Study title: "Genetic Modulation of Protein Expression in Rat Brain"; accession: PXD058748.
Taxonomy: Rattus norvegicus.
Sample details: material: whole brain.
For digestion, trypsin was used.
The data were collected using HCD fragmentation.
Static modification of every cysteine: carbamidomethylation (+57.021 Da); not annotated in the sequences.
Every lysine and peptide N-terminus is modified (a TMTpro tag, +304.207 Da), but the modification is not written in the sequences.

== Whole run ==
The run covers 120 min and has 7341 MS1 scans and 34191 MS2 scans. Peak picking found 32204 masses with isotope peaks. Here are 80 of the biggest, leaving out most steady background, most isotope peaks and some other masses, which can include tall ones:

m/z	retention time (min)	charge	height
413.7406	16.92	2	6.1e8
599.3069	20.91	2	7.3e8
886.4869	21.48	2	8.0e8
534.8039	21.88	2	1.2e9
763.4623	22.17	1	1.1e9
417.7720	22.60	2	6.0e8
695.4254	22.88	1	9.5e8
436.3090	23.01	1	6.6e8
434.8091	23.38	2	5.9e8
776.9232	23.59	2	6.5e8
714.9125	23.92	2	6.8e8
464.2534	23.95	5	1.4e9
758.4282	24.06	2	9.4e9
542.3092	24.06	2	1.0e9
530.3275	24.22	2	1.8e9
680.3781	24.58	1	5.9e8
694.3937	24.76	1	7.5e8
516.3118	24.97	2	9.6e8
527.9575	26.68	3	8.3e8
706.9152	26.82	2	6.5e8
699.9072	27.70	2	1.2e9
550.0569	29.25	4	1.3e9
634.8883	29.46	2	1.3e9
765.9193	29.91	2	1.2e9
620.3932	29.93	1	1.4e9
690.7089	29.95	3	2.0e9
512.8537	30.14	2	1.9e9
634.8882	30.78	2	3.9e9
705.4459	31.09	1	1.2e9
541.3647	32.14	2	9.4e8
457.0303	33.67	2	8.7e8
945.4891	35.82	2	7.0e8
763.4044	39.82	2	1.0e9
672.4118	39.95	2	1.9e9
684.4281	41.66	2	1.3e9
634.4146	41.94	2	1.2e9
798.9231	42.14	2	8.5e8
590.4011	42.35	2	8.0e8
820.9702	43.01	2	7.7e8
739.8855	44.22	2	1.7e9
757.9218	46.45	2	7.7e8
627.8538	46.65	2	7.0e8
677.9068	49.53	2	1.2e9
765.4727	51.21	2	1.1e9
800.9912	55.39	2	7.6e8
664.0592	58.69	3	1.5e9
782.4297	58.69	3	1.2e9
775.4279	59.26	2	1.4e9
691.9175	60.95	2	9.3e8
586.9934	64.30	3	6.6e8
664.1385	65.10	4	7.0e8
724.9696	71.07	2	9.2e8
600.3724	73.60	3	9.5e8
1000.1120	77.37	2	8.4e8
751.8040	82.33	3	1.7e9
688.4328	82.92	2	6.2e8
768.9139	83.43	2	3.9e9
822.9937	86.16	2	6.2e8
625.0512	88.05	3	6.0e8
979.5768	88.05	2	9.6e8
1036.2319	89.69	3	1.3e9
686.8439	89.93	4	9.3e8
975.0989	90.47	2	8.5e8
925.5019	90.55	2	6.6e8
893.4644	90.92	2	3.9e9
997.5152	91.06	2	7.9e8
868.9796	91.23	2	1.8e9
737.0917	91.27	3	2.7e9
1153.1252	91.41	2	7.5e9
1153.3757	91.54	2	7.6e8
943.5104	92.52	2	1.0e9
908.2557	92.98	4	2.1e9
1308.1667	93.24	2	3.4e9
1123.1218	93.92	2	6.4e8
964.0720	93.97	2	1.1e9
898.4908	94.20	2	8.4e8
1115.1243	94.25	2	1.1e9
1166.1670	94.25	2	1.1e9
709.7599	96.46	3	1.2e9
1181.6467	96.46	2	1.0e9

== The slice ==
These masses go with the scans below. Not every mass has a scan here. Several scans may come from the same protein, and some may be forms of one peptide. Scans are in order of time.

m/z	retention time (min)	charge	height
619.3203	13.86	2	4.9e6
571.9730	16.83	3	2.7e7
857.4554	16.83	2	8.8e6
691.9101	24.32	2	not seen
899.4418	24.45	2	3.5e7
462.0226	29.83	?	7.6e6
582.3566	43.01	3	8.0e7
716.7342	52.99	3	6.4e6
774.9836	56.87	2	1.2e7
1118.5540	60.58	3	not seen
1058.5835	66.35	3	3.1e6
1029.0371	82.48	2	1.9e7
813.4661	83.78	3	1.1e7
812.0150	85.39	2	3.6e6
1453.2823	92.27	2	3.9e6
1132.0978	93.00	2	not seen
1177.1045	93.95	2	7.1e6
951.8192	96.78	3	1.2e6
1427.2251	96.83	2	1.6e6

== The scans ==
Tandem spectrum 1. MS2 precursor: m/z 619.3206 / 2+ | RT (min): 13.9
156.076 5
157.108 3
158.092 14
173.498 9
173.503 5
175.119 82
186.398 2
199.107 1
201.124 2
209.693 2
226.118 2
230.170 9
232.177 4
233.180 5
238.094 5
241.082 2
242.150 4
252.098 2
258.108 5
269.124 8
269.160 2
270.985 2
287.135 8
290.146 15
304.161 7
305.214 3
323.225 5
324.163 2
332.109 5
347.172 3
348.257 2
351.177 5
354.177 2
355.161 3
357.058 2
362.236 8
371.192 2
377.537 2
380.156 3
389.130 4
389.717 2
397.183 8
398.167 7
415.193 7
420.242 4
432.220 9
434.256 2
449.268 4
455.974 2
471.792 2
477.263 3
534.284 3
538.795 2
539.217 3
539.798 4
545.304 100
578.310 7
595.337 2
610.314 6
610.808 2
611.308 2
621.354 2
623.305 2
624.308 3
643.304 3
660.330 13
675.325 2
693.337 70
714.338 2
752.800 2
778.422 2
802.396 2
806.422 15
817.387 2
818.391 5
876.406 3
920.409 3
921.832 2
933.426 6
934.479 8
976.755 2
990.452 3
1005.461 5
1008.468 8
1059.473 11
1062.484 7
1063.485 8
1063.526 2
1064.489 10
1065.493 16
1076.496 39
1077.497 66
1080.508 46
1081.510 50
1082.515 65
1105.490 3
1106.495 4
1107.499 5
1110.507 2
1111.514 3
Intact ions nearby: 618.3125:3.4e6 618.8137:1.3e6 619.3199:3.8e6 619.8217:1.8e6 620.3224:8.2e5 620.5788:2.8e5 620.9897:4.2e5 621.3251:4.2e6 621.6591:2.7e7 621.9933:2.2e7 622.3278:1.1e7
Fragment annotation:
mz,ion
157.108,y(1)-18
158.092,y(1)-17
175.119,y(1)
287.135,y(2)-17
304.161,y(2)
305.214,cleaved tag
332.109,internal-SED
362.236,b(1)
371.192,internal-IQE
415.193,y(3)-17
432.220,y(3)
449.268,b(2)
545.304,y(4)
578.310,b(3)
610.314,p-18^2+
610.808,p-17^2+
611.308,p-17^2+ iso1
643.304,y(5)-17
660.330,y(5)
675.325,b(4)-18
693.337,b(4)
778.422,a(5)
806.422,b(5)
876.406,y(7)
934.479,b(6)
1063.526,b(7)
Best hit: GSEDIQER
Probability: 99%
From: TBC1 domain family member 9B (Tbc1d9b, F1LRL4)

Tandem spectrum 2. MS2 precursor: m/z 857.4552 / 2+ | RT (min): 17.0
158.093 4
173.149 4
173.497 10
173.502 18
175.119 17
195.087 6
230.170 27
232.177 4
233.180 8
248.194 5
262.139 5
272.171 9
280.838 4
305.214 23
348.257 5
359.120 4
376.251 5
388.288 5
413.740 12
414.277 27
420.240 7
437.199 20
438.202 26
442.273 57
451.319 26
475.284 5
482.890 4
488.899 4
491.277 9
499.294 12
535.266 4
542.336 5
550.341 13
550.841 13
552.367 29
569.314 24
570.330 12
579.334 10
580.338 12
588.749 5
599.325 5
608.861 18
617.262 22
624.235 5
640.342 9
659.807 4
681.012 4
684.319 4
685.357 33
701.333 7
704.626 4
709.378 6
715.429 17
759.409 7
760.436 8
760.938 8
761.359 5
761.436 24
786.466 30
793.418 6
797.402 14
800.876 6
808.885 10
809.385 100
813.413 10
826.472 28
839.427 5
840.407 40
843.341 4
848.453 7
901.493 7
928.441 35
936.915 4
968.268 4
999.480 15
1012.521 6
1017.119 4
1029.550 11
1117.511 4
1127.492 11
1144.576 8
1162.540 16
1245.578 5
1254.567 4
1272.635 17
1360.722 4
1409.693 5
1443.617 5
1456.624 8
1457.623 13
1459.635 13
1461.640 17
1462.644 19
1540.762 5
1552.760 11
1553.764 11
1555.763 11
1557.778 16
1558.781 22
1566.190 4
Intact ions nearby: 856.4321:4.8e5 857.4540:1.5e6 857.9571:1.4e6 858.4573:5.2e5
Fragment annotation:
mz,ion
305.214,cleaved tag
359.120,internal-DQD
414.277,a(1)
442.273,b(1)
451.319,y(1)
499.294,b(2)
542.336,a(3)
552.367,y(2)
570.330,b(3)
685.357,b(4)
715.429,y(3)
786.466,y(4)
813.413,b(5)
848.453,p-18^2+
901.493,y(5)
928.441,b(6)
999.480,b(7)
1012.521,y(6)-17
1029.550,y(6)
1144.576,y(7)
1162.540,b(8)
1245.578,b(9)-18
1272.635,y(9)
Best hit: HGADQDAYTK
Probability: 99%
From: Ankyrin 2 (Ank2, F1M5N3)

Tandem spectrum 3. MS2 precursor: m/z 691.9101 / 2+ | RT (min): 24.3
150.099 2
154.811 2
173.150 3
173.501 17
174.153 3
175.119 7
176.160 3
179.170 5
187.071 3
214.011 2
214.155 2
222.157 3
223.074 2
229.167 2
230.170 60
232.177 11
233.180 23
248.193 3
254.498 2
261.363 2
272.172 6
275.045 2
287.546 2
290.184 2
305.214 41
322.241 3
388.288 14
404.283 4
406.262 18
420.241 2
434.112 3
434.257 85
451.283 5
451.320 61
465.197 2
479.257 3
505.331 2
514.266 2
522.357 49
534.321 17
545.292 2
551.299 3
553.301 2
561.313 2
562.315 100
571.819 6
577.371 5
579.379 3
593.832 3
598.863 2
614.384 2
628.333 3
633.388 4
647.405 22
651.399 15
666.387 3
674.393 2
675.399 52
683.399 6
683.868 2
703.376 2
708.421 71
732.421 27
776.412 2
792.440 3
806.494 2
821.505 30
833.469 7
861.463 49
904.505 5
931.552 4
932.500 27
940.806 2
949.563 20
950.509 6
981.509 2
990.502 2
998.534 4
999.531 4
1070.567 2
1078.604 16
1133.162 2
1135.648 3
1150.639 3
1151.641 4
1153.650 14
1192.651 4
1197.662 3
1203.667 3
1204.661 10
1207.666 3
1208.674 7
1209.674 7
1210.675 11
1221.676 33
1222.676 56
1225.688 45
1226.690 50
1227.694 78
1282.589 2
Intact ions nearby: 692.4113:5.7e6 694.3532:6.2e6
Fragment annotation:
mz,ion
187.071,internal-GE
305.214,cleaved tag
406.262,a(1)
434.257,b(1)
451.320,y(1)
505.331,y(2)-17
522.357,y(2)
534.321,a(2)
545.292,b(2)-17
562.315,b(2)
633.388,y(3)-18
647.405,a(3)
651.399,y(3)
675.399,b(3)
683.399,p-17^2+
708.421,y(4)
732.421,b(4)
821.505,y(5)
833.469,a(5)
861.463,b(5)
904.505,a(6)
931.552,y(6)-18
932.500,b(6)
949.563,y(6)
Best hit: EQIGEAK
Probability: 99%
From: Ankyrin 2 (Ank2, F1M5N3)

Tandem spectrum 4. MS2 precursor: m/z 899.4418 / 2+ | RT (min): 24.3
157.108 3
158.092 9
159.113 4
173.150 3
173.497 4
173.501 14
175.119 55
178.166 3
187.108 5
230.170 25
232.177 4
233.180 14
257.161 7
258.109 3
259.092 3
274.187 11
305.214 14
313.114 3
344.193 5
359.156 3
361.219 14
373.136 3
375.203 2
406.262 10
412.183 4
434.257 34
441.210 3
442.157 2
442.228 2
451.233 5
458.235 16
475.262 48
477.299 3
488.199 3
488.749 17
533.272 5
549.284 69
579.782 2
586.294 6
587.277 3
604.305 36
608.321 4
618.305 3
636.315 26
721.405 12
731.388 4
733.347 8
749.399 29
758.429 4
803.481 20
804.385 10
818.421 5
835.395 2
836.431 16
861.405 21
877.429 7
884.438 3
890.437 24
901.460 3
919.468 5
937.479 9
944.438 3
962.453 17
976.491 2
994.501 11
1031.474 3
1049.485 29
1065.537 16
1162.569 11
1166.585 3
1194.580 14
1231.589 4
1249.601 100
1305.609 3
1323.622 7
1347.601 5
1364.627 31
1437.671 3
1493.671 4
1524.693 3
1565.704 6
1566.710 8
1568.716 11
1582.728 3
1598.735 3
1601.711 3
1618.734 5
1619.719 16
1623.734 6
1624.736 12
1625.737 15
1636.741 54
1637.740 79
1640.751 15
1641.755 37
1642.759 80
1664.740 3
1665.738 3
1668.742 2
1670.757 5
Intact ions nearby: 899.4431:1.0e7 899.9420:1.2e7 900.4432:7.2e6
Fragment annotation:
mz,ion
157.108,y(1)-18
158.092,y(1)-17
159.113,internal-SV-28
175.119,y(1)
187.108,internal-SV
257.161,y(2)-17
258.109,internal-GAE
259.092,internal-EE
274.187,y(2)
305.214,cleaved tag
344.193,y(3)-17
359.156,internal-TGAE
361.219,y(3)
373.136,internal-EEN
406.262,a(1)
434.257,b(1)
458.235,y(4)-17
475.262,y(4)
549.284,b(2)
586.294,y(5)-18
587.277,y(5)-17
604.305,y(5)
608.321,a(3)
618.305,b(3)-18
636.315,b(3)
721.405,a(4)
731.388,b(4)-18
733.347,y(6)
749.399,b(4)
804.385,y(7)
818.421,b(5)-18
836.431,b(5)
861.405,y(8)
890.437,p-18^2+
919.468,b(6)-18
937.479,b(6)
944.438,y(9)-18
962.453,y(9)
976.491,b(7)-18
994.501,b(7)
1031.474,y(10)-18
1049.485,y(10)
1065.537,b(8)
1162.569,y(11)
1166.585,a(9)
1194.580,b(9)
1231.589,y(12)-18
1249.601,y(12)
1305.609,b(10)-18
1323.622,b(10)
1347.601,y(13)-17
1364.627,y(13)
1437.671,b(11)
1524.693,b(12)
Best hit: EDSLSTGAEENSVR
Probability: 99%
From: a variant or close relative of Breast carcinoma-amplified sequence 1 homolog (Bcas1, Q3ZB98)

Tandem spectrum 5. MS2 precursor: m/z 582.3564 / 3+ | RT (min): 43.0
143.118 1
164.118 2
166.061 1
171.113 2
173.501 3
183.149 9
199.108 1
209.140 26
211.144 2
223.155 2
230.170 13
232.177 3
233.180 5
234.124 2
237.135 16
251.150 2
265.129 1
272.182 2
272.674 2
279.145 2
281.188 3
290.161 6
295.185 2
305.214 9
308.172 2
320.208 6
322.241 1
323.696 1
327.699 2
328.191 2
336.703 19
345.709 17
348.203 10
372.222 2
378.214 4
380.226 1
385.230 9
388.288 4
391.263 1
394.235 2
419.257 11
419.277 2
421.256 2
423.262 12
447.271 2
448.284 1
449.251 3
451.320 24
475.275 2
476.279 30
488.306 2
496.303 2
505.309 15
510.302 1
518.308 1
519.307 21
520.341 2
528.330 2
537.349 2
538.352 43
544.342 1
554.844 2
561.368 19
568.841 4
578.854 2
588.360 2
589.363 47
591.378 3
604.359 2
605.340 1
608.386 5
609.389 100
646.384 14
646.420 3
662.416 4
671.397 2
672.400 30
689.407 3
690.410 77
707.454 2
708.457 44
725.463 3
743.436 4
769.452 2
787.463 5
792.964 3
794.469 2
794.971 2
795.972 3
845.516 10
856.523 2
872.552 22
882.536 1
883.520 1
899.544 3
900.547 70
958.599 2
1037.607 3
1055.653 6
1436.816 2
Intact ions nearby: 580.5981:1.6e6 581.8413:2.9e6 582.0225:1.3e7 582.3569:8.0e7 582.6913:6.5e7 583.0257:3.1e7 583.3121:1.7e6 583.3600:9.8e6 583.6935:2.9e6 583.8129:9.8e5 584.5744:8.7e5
Fragment annotation:
mz,ion
143.118,internal-GI-28
171.113,internal-GI
183.149,internal-PL-28
199.108,internal-TP
209.140,internal-HV-28
211.144,internal-PL
223.155,internal-LH-28
237.135,internal-HV
251.150,internal-LH
305.214,cleaved tag
308.172,internal-HVA
348.203,internal-PLH
391.263,a(1)
419.257,b(1)
421.256,internal-LHVA
423.262,y(5)^2+
447.271,internal-PLHV
448.284,a(2)
449.251,internal-TPLH
451.320,y(1)
476.279,b(2)
510.302,b(7)-18^2+
518.308,internal-PLHVA
519.307,b(7)^2+
520.341,y(2)-18
528.330,y(7)^2+
538.352,y(2)
561.368,a(3)
568.841,b(8)^2+
578.854,y(8)^2+
589.363,b(3)
591.378,y(3)-18
604.359,b(9)^2+
605.340,internal-PLHVAS
609.389,y(3)
662.416,a(4)
672.400,b(4)-18
690.410,b(4)
708.457,y(4)
769.452,b(5)-18
787.463,b(5)
845.516,y(5)
872.552,a(6)
882.536,b(6)-18
883.520,b(6)-17
900.547,b(6)
958.599,y(6)
1037.607,b(7)
1055.653,y(7)
Best hit: NGITPLHVASK
Probability: 99%
From: Ankyrin 2 (Ank2, F1M5N3)

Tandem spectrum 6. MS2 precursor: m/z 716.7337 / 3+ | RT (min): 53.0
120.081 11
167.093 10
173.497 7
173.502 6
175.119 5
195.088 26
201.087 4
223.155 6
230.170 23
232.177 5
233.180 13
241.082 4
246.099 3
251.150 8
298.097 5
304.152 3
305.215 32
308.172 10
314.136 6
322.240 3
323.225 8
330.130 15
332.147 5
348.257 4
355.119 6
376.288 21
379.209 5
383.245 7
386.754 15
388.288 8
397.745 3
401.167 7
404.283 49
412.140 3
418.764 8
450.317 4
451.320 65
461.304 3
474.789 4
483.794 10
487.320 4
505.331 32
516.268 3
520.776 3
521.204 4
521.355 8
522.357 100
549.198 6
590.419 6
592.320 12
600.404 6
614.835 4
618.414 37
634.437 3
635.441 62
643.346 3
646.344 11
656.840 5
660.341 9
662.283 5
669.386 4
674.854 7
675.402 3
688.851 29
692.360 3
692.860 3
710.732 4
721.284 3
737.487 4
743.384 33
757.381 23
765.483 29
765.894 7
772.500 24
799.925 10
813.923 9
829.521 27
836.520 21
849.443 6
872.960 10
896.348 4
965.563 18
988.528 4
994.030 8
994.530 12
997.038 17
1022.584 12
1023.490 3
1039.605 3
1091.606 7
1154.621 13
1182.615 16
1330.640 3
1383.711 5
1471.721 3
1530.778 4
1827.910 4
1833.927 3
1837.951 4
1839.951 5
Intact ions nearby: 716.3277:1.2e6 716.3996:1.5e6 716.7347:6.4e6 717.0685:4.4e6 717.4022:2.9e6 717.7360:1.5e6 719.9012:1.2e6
Fragment annotation:
mz,ion
120.081,F immonium
167.093,internal-HG-28
195.088,internal-HG
201.087,internal-AE
223.155,internal-HL-28
251.150,internal-HL
298.097,internal-CH
305.215,cleaved tag
308.172,internal-GHL
332.147,internal-HGH
355.119,internal-GCH
376.288,a(1)
379.209,internal-GHLA
386.754,y(4)^2+
404.283,b(1)
412.140,internal-GCHG
451.320,y(1)
483.794,y(6)^2+
487.320,b(2)-18
505.331,b(2)
522.357,y(2)
590.419,a(3)
592.320,y(8)^2+
600.404,b(3)-18
618.414,b(3)
635.441,y(3)
656.840,y(9)^2+
660.341,b(9)^2+
688.851,b(10)^2+
692.360,y(10)^2+
692.860,y(10)^2+ iso1
710.732,p-18^3+
737.487,a(4)
757.381,b(11)^2+
765.483,b(4)
765.894,y(11)^2+
772.500,y(4)
813.923,b(12)^2+
829.521,y(5)
836.520,b(5)
849.443,b(13)^2+
872.960,y(13)^2+
965.563,b(6)
1022.584,b(7)
1154.621,a(8)
1182.615,b(8)
1383.711,y(10)
1530.778,y(11)
Best hit: VTIFAEGCHGHLAK
Probability: 99%
From: Electron transfer flavoprotein-ubiquinone oxidoreductase, mitochondrial (Etfdh, Q6UPE1)

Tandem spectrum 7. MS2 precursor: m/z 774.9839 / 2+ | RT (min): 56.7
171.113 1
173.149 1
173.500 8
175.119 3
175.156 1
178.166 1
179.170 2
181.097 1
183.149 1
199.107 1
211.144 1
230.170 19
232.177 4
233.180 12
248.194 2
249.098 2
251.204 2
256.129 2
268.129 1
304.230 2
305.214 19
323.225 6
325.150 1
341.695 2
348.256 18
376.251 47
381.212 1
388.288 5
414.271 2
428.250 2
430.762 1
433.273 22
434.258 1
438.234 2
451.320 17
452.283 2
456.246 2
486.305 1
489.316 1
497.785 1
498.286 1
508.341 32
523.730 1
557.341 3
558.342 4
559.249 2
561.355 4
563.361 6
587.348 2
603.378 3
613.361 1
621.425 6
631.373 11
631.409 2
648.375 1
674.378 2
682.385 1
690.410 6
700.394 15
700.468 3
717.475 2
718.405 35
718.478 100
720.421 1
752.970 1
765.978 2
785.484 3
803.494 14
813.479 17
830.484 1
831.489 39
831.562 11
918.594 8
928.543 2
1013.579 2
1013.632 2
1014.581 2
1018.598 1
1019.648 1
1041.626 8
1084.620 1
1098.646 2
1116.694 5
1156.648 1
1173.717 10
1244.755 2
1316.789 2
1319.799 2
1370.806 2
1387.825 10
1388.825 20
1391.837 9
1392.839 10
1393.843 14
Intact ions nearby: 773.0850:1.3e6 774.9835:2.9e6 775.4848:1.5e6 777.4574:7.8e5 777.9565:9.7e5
Fragment annotation:
mz,ion
171.113,internal-LG
181.097,internal-PT-18
183.149,internal-LP-28
199.107,internal-PT
211.144,internal-LP
256.129,internal-GPT
305.214,cleaved tag
348.256,a(1)
376.251,b(1)
433.273,b(2)
451.320,y(1)
508.341,y(2)
603.378,a(4)
613.361,b(4)-18
621.425,y(3)
631.373,b(4)
690.410,a(5)
700.394,b(5)-18
700.468,y(4)-18
718.405,b(5)
718.478,y(4)
765.978,p-18^2+
803.494,a(6)
813.479,b(6)-18
831.489,b(6)
831.562,y(5)
918.594,y(6)
928.543,b(7)
1013.632,a(8)
1019.648,y(7)
1041.626,b(8)
1098.646,b(9)
1116.694,y(8)
1173.717,y(9)
Best hit: AGPTSLPLGK
Probability: 99%
From: Breast carcinoma-amplified sequence 1 homolog (Bcas1, Q3ZB98)

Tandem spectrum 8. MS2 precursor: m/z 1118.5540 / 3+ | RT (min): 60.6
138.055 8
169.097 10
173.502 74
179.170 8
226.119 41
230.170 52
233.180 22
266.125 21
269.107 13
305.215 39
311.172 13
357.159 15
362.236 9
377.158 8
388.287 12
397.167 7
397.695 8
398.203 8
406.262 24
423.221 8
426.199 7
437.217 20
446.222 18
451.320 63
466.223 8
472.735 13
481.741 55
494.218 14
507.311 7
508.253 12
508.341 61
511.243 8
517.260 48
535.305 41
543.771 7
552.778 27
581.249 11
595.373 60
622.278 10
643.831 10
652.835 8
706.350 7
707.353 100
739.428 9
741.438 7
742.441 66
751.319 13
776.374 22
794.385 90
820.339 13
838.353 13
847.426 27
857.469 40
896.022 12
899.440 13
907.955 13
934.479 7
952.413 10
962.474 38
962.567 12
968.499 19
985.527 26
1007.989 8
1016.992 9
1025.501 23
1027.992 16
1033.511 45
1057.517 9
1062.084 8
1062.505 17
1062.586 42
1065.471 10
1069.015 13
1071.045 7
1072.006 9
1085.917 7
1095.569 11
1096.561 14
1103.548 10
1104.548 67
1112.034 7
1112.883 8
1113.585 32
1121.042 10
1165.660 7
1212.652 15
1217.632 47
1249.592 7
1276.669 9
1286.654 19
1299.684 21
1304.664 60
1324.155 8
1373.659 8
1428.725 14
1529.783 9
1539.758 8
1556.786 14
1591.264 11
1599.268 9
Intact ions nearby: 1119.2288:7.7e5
Fragment annotation:
mz,ion
169.097,internal-PA
226.119,internal-PQ
266.125,internal-HQ
269.107,internal-MH
305.215,cleaved tag
311.172,internal-PAAA
357.159,internal-PQM
397.167,internal-QMH
406.262,b(1)
451.320,y(1)
494.218,internal-PQMH
507.311,a(2)
508.341,y(2)
535.305,b(2)
595.373,y(3)
622.278,internal-PQMHQ
706.350,y(10)-17^2+
707.353,b(4)
742.441,y(4)
751.319,internal-PQMHQE
776.374,b(5)-18
794.385,b(5)
847.426,y(12)^2+
857.469,y(5)
899.440,b(15)^2+
934.479,a(7)
962.474,b(7)
968.499,y(6)-17
985.527,y(6)
1016.992,y(15)-17^2+
1025.501,y(15)^2+
1027.992,b(17)^2+
1033.511,b(8)
1062.505,b(18)-18^2+
1069.015,y(16)^2+
1095.569,y(7)-18
1096.561,y(7)-17
1104.548,b(9)
1112.034,b(19)-18^2+
1112.883,p-17^3+
1113.585,y(7)
1121.042,b(19)^2+
1212.652,y(8)
1217.632,b(10)
1276.669,a(11)
1286.654,b(11)-18
1299.684,y(9)
1304.664,b(11)
1324.155,y(22)^2+
1428.725,y(10)
1529.783,b(13)
1539.758,y(11)-17
1556.786,y(11)
Best hit: TEGDSPAAALSPQMHQESVQQDFSGK
Probability: 99%
From: Ankyrin 2 (Ank2, F1M5N3)

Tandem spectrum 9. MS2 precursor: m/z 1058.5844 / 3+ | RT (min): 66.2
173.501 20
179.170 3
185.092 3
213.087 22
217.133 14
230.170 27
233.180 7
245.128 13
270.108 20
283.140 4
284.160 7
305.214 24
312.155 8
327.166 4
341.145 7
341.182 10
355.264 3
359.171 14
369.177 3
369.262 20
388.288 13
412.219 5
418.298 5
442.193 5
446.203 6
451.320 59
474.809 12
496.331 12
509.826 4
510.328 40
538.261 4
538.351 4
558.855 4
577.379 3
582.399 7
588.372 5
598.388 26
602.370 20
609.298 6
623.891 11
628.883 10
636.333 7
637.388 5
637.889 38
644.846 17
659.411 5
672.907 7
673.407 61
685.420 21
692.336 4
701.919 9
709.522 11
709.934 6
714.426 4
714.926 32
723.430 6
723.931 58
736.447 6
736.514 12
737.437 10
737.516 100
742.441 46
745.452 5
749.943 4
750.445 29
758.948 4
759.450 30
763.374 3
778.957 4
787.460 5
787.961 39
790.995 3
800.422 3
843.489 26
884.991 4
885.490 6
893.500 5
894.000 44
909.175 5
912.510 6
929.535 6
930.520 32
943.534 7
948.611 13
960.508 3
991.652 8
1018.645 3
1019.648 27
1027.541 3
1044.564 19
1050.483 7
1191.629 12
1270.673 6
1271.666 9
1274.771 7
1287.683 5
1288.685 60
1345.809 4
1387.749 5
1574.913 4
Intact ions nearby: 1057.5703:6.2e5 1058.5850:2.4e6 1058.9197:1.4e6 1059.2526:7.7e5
Fragment annotation:
mz,ion
185.092,internal-PS
213.087,internal-PD
217.133,internal-PF-28
245.128,internal-PF
270.108,internal-GPD
283.140,internal-PNA
305.214,cleaved tag
312.155,internal-PDV
327.166,internal-APSA
341.145,internal-AGPD
359.171,internal-PFN
369.177,internal-GPDV
369.262,b(1)^2+
446.203,internal-PFNS
451.320,y(1)
474.809,b(3)^2+
510.328,b(4)^2+
538.261,internal-PNAPSA
558.855,b(5)^2+
598.388,y(2)
602.370,b(6)^2+
628.883,b(7)-18^2+
636.333,y(9)-17^2+
637.889,b(7)^2+
644.846,y(9)^2+
673.407,b(8)^2+
685.420,y(3)
709.522,a(1)
714.926,b(9)-18^2+
723.931,b(9)^2+
737.516,b(1)
742.441,y(4)
750.445,b(10)-18^2+
759.450,b(10)^2+
778.957,b(11)-18^2+
787.961,b(11)^2+
800.422,y(12)^2+
843.489,y(5)
884.991,b(13)-18^2+
885.490,b(13)-17^2+
894.000,b(13)^2+
912.510,y(6)-18
930.520,y(6)
943.534,b(14)^2+
948.611,b(3)
991.652,a(4)
1019.648,b(4)
1027.541,y(7)-17
1044.564,y(7)
1191.629,y(8)
1270.673,y(9)-18
1271.666,y(9)-17
1274.771,b(7)
1288.685,y(9)
1345.809,b(8)
1387.749,y(10)
1574.913,b(11)
Best hit: KPNAPSAATAGPDVPFNSTGSFK
Probability: 99%
From: Stonin-2 (Ston2, D4AB66)

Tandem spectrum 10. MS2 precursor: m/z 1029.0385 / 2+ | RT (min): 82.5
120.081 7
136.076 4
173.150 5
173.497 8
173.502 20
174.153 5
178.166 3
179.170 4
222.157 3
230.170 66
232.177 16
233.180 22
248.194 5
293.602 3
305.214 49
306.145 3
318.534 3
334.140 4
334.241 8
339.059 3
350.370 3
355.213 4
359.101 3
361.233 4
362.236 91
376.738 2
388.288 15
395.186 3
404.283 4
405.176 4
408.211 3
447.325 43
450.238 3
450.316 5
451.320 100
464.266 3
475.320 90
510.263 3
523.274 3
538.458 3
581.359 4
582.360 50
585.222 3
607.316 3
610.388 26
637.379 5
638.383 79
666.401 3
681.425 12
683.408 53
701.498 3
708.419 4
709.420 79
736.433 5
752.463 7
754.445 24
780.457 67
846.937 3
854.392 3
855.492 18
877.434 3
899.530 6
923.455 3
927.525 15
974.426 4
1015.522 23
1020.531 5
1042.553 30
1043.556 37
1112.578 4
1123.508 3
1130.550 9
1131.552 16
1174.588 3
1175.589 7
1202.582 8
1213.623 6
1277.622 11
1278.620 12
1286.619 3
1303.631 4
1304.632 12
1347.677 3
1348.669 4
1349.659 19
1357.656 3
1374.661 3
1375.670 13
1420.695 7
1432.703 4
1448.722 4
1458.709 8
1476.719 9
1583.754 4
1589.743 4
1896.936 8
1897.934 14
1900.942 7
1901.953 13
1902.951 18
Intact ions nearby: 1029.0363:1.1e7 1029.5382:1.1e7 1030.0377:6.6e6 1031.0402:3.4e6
Fragment annotation:
mz,ion
120.081,F immonium
136.076,Y immonium
305.214,cleaved tag
306.145,internal-YAA
334.140,internal-AFD
334.241,a(1)
362.236,b(1)
405.176,internal-AAFD
447.325,a(2)
451.320,y(1)
475.320,b(2)
582.360,y(2)
610.388,a(3)
638.383,b(3)
681.425,a(4)
683.408,y(3)
709.420,b(4)
736.433,y(4)-18
752.463,a(5)
754.445,y(4)
780.457,b(5)
855.492,y(5)
899.530,a(6)
927.525,b(6)
1015.522,y(6)
1020.531,p-17^2+
1042.553,b(7)
1043.556,b(7) iso1
1130.550,y(7)
1174.588,a(8)
1202.582,b(8)
1277.622,y(8)
1278.620,y(8) iso1
1303.631,b(9)
1374.661,b(10)
Best hit: GLYAAFDCTATMK
Probability: 99%
From: Pyruvate carboxylase, mitochondrial (Pc, P52873)

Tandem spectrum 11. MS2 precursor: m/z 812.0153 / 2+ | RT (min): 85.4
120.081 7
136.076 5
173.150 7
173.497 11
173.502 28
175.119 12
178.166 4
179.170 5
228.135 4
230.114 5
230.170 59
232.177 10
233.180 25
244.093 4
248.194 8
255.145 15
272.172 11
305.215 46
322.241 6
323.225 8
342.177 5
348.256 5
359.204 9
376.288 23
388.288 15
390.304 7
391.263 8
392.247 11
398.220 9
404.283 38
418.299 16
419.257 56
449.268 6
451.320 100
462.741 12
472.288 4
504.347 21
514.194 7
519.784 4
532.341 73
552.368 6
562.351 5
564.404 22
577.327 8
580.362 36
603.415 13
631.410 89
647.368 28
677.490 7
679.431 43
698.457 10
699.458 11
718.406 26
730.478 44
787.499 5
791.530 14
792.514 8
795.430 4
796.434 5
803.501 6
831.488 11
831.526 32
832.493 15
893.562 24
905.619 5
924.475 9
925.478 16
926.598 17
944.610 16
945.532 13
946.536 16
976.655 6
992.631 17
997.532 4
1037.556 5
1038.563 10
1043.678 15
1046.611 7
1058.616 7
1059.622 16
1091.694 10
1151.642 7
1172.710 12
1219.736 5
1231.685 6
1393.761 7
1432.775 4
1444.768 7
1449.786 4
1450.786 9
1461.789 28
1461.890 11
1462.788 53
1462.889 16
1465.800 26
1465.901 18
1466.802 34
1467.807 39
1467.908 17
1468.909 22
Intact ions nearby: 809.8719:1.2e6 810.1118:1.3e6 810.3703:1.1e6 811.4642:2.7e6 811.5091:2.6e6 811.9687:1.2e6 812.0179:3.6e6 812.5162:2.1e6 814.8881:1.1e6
Fragment annotation:
mz,ion
305.215,cleaved tag
391.263,a(1)
419.257,b(1)
451.320,y(1)
504.347,a(2)
532.341,b(2)
562.351,y(2)-18
580.362,y(2)
603.415,a(3)
631.410,b(3)
679.431,y(3)
730.478,b(4)
792.514,y(4)
803.501,p-17^2+
831.526,b(5)
893.562,y(5)
926.598,b(6)-18
944.610,b(6)
992.631,y(6)
1043.678,b(7)
1091.694,y(7)
1172.710,b(8)
Best hit: NLVVTIVEK
Probability: 90%
From: RCG28487 (Gbp7, A6HW64)

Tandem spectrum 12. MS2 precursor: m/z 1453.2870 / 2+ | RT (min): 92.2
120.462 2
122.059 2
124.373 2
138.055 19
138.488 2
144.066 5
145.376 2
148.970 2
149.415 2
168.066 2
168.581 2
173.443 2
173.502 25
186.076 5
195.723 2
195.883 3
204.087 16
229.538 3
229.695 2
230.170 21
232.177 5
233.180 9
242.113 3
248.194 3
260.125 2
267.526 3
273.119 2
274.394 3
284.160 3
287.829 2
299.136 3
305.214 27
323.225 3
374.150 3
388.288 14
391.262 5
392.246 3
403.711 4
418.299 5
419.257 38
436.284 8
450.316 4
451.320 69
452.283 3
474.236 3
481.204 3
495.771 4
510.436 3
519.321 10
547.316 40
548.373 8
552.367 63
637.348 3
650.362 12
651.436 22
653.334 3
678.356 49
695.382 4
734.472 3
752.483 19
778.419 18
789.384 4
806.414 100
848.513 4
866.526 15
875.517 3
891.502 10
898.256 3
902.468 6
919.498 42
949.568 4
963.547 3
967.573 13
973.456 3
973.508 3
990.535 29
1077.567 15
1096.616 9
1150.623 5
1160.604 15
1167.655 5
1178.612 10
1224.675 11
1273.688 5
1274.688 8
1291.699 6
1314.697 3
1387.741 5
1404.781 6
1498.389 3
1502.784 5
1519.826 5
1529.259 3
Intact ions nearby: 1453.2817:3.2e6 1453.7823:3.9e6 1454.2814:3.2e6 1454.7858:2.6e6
Fragment annotation:
mz,ion
242.113,internal-AST-18
260.125,internal-AST
305.214,cleaved tag
391.262,a(1)
419.257,b(1)
451.320,y(1)
519.321,a(2)
547.316,b(2)
552.367,y(2)
650.362,a(3)
651.436,y(3)
678.356,b(3)
734.472,y(4)-18
752.483,y(4)
778.419,a(4)
789.384,b(4)-17
806.414,b(4)
848.513,y(5)-18
866.526,y(5)
891.502,a(5)
902.468,b(5)-17
919.498,b(5)
949.568,y(6)-18
967.573,y(6)
973.508,b(6)-17
990.535,b(6)
1077.567,b(7)
1096.616,y(7)
1150.623,y(8)-17
1160.604,b(8)-18
1167.655,y(8)
1178.612,b(8)
1224.675,y(9)
1273.688,b(9)-18
1274.688,b(9)-18 iso1
1291.699,b(9)
1387.741,y(10)
1404.781,b(10)
Best hit: NQMQIASTLLNYGAETNTVTK
Probability: 99%
From: Ankyrin 2 (Ank2, F1M5N3)

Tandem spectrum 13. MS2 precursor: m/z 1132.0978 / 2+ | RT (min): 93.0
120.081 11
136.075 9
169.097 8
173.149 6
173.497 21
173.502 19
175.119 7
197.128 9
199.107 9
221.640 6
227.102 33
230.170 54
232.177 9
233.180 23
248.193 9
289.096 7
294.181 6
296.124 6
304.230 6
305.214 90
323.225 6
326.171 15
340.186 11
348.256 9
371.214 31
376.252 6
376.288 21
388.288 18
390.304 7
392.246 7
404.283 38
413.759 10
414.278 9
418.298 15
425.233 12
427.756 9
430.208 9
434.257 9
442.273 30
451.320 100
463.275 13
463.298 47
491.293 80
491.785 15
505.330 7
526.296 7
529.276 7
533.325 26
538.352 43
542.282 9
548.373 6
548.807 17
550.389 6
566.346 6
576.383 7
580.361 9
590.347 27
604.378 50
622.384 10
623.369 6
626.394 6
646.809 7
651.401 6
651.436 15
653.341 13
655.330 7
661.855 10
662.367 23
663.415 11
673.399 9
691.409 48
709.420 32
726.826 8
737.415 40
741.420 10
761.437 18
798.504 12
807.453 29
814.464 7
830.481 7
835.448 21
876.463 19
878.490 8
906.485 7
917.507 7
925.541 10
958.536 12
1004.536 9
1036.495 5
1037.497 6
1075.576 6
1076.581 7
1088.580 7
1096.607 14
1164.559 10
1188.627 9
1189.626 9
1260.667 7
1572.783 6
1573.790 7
Fragment annotation:
mz,ion
120.081,F immonium
305.214,cleaved tag
451.320,y(1)
463.298,a(1)
491.293,b(1)
538.352,y(2)
576.383,a(2)
604.378,b(2)
651.436,y(3)
663.415,a(3)
673.399,b(3)-18
691.409,b(3)
798.504,y(4)
958.536,y(5)
1004.536,b(6)
1075.576,b(7)
1076.581,b(7) iso1
1188.627,y(7)
1189.626,y(7) iso1
1572.783,y(11)
1573.790,y(11) iso1
Best hit: WLSPSEATECFLSK
Probability: 99%
From: Acyl-coenzyme A diphosphatase NUDT19 (Nudt19, Q6AYD9)

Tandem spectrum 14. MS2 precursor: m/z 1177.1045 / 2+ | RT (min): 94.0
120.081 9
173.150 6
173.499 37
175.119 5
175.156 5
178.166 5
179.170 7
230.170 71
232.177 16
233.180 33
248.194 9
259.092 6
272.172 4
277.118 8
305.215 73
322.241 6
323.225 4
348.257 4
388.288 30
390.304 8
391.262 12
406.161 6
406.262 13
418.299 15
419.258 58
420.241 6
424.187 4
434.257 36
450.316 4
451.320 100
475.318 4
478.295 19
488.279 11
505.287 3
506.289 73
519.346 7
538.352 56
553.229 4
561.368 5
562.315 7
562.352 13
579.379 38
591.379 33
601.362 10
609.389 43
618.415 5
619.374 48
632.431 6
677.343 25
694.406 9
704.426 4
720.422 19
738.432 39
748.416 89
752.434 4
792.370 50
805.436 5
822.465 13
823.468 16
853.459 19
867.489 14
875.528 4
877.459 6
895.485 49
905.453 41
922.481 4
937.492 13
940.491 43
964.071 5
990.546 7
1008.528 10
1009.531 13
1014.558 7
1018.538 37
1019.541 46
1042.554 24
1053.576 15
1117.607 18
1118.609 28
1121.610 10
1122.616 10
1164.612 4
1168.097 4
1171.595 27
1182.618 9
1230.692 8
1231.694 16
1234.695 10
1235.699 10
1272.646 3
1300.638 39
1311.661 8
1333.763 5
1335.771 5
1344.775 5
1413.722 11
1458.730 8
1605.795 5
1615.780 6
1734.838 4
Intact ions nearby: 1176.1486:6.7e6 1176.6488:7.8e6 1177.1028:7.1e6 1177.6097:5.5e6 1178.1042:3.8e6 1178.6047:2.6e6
Fragment annotation:
mz,ion
120.081,F immonium
259.092,internal-EE
277.118,internal-EF
305.215,cleaved tag
391.262,a(1)
406.161,internal-FEE
419.258,b(1)
424.187,internal-EFF
451.320,y(1)
478.295,a(2)
488.279,b(2)-18
506.289,b(2)
538.352,y(2)
553.229,internal-EFFE
591.379,a(3)
601.362,b(3)-18
609.389,y(3)
619.374,b(3)
720.422,y(4)-18
738.432,y(4)
748.416,b(4)
853.459,y(5)
867.489,a(5)
895.485,b(5)
922.481,y(6)-18
940.491,y(6)
1014.558,a(6)
1042.554,b(6)
1053.576,y(7)
1164.612,y(8)-18
1168.097,p-18^2+
1171.595,b(7)
1182.618,y(8)
1272.646,a(8)
1300.638,b(8)
1311.661,y(9)
1413.722,b(9)
1458.730,y(10)
1605.795,y(11)
1615.780,b(11)
1734.838,y(12)
Best hit: NSIEFFEEISDEASK
Probability: 99%
From: Ankyrin 2 (Ank2, F1M5N3)
Likely co-fragmented peptide: EQDDLLVLLADQDQK/2 at m/z 1176.15, with b(2) 562.315, y(2) 579.379, b(3) 677.343, y(3) 694.406, b(4) 792.370, y(4) 822.465, b(5) 905.453, y(5) 937.492, y(6) 1008.528, b(6) 1018.538, b(7) 1117.607, y(7) 1121.610, b(8) 1230.692, y(8) 1234.695, y(9) 1333.763

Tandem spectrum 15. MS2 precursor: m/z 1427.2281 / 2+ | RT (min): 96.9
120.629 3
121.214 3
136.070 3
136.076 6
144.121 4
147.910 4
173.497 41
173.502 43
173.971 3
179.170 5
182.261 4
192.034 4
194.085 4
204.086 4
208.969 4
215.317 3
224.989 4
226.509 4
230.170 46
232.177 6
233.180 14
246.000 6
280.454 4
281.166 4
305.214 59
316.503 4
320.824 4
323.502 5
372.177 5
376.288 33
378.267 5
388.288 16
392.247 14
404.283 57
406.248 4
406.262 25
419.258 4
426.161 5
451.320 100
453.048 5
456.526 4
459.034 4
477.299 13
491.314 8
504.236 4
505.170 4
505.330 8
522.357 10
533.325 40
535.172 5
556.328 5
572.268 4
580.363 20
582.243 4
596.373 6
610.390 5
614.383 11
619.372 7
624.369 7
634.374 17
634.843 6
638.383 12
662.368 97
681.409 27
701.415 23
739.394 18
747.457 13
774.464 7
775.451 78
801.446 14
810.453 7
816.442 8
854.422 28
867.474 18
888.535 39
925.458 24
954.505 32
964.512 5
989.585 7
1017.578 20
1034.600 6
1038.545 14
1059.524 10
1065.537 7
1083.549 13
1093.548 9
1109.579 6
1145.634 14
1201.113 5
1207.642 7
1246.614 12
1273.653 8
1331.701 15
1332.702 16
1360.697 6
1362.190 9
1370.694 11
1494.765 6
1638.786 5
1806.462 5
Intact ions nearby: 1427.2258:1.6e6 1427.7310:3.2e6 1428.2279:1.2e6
Fragment annotation:
mz,ion
136.076,Y immonium
305.214,cleaved tag
372.177,internal-EEI
376.288,a(1)
404.283,b(1)
451.320,y(1)
505.330,a(2)
533.325,b(2)
580.363,y(2)
634.374,a(3)
662.368,b(3)
681.409,y(3)
747.457,a(4)
775.451,b(4)
810.453,y(4)
867.474,y(5)
888.535,b(5)
954.505,y(6)
989.585,a(6)
1017.578,b(6)
1065.537,y(7)-18
1083.549,y(7)
1145.634,b(7)
1246.614,y(8)
1331.701,b(9)
1332.702,b(9) iso1
1494.765,b(10)
Best hit: VEEILEQADYLYESGETEK
Probability: 99%
From: Regulator of microtubule dynamics protein 1 (Rmdn1, Q4G069)

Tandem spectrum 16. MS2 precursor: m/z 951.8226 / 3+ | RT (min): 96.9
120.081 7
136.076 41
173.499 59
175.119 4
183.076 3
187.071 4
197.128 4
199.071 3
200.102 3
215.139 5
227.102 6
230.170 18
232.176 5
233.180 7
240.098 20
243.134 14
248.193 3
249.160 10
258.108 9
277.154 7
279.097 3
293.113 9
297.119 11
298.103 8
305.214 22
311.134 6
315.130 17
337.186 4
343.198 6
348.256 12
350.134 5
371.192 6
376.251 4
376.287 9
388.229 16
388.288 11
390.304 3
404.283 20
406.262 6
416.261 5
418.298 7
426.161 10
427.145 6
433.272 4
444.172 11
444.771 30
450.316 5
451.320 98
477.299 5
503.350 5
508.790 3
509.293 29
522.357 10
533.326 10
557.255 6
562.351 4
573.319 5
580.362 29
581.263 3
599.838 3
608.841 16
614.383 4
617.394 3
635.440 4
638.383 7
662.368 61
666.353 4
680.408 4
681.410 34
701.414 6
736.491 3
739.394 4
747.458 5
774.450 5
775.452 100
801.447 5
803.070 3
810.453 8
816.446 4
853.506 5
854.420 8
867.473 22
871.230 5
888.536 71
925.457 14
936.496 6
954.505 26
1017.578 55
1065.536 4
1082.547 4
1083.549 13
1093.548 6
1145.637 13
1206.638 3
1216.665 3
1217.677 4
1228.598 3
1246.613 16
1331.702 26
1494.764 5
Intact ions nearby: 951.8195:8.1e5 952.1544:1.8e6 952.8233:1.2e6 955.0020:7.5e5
The same neutral mass as scan 15, at another charge and at about the same time. The peaks in common include scan 15's y(1), y(2), y(3), y(4), y(5), y(6), y(7) and y(8).
Fragment annotation:
mz,ion
136.076,Y immonium
187.071,internal-AD
200.102,internal-QA
215.139,internal-EI-28
240.098,internal-EQ-18
243.134,internal-EI
249.160,internal-YL-28
258.108,internal-EQ
277.154,internal-YL
279.097,internal-DY
293.113,internal-YE
305.214,cleaved tag
315.130,internal-QAD
350.134,internal-ADY
371.192,internal-LEQ
376.287,a(1)
404.283,b(1)
444.172,internal-EQAD
451.320,y(1)
533.326,b(2)
562.351,y(2)-18
580.362,y(2)
662.368,b(3)
681.410,y(3)
747.458,a(4)
775.452,b(4)
810.453,y(4)
867.473,y(5)
888.536,b(5)
936.496,y(6)-18
954.505,y(6)
1017.578,b(6)
1065.536,y(7)-18
1083.549,y(7)
1145.637,b(7)
1216.665,b(8)
1217.677,b(8) iso1
1228.598,y(8)-18
1246.613,y(8)
1331.702,b(9)
1494.764,b(10)
Best hit: VEEILEQADYLYESGETEK
Probability: 99%
From: Regulator of microtubule dynamics protein 1 (Rmdn1, Q4G069)

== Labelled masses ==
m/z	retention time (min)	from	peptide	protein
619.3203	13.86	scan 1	GSEDIQER	Tbc1d9b
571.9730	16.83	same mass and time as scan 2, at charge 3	HGADQDAYTK	Ank2
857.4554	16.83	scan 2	HGADQDAYTK	Ank2
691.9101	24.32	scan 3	EQIGEAK	Ank2
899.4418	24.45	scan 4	EDSLSTGAEENSVR	a variant or close relative of Bcas1
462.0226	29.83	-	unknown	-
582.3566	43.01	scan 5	NGITPLHVASK	Ank2
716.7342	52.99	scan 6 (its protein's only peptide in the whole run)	VTIFAEGCHGHLAK	Etfdh (rests on one peptide)
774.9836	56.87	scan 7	AGPTSLPLGK	Bcas1
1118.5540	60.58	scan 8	TEGDSPAAALSPQMHQESVQQDFSGK	Ank2
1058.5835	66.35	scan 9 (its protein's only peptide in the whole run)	KPNAPSAATAGPDVPFNSTGSFK	Ston2 (rests on one peptide)
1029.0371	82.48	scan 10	GLYAAFDCTATMK	Pc
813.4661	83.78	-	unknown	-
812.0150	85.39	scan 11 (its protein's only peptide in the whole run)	NLVVTIVEK	Gbp7 (rests on one peptide)
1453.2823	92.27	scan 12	NQMQIASTLLNYGAETNTVTK	Ank2
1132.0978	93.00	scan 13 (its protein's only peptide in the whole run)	WLSPSEATECFLSK	Nudt19 (rests on one peptide)
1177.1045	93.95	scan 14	NSIEFFEEISDEASK	Ank2
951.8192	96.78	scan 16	VEEILEQADYLYESGETEK	Rmdn1
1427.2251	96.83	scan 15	VEEILEQADYLYESGETEK	Rmdn1

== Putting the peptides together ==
- Scans 2, 3, 5, 8, 12 and 14: 6 peptides of Ankyrin 2 (Ank2, F1M5N3). These scans cover residues 261-271, 636-656, 713-722, 2221-2227, 3428-3442 and 3684-3709 of its 4017 residues.
- Scans 4 and 7: 2 peptides of Breast carcinoma-amplified sequence 1 homolog (Bcas1, Q3ZB98) or of its close relatives.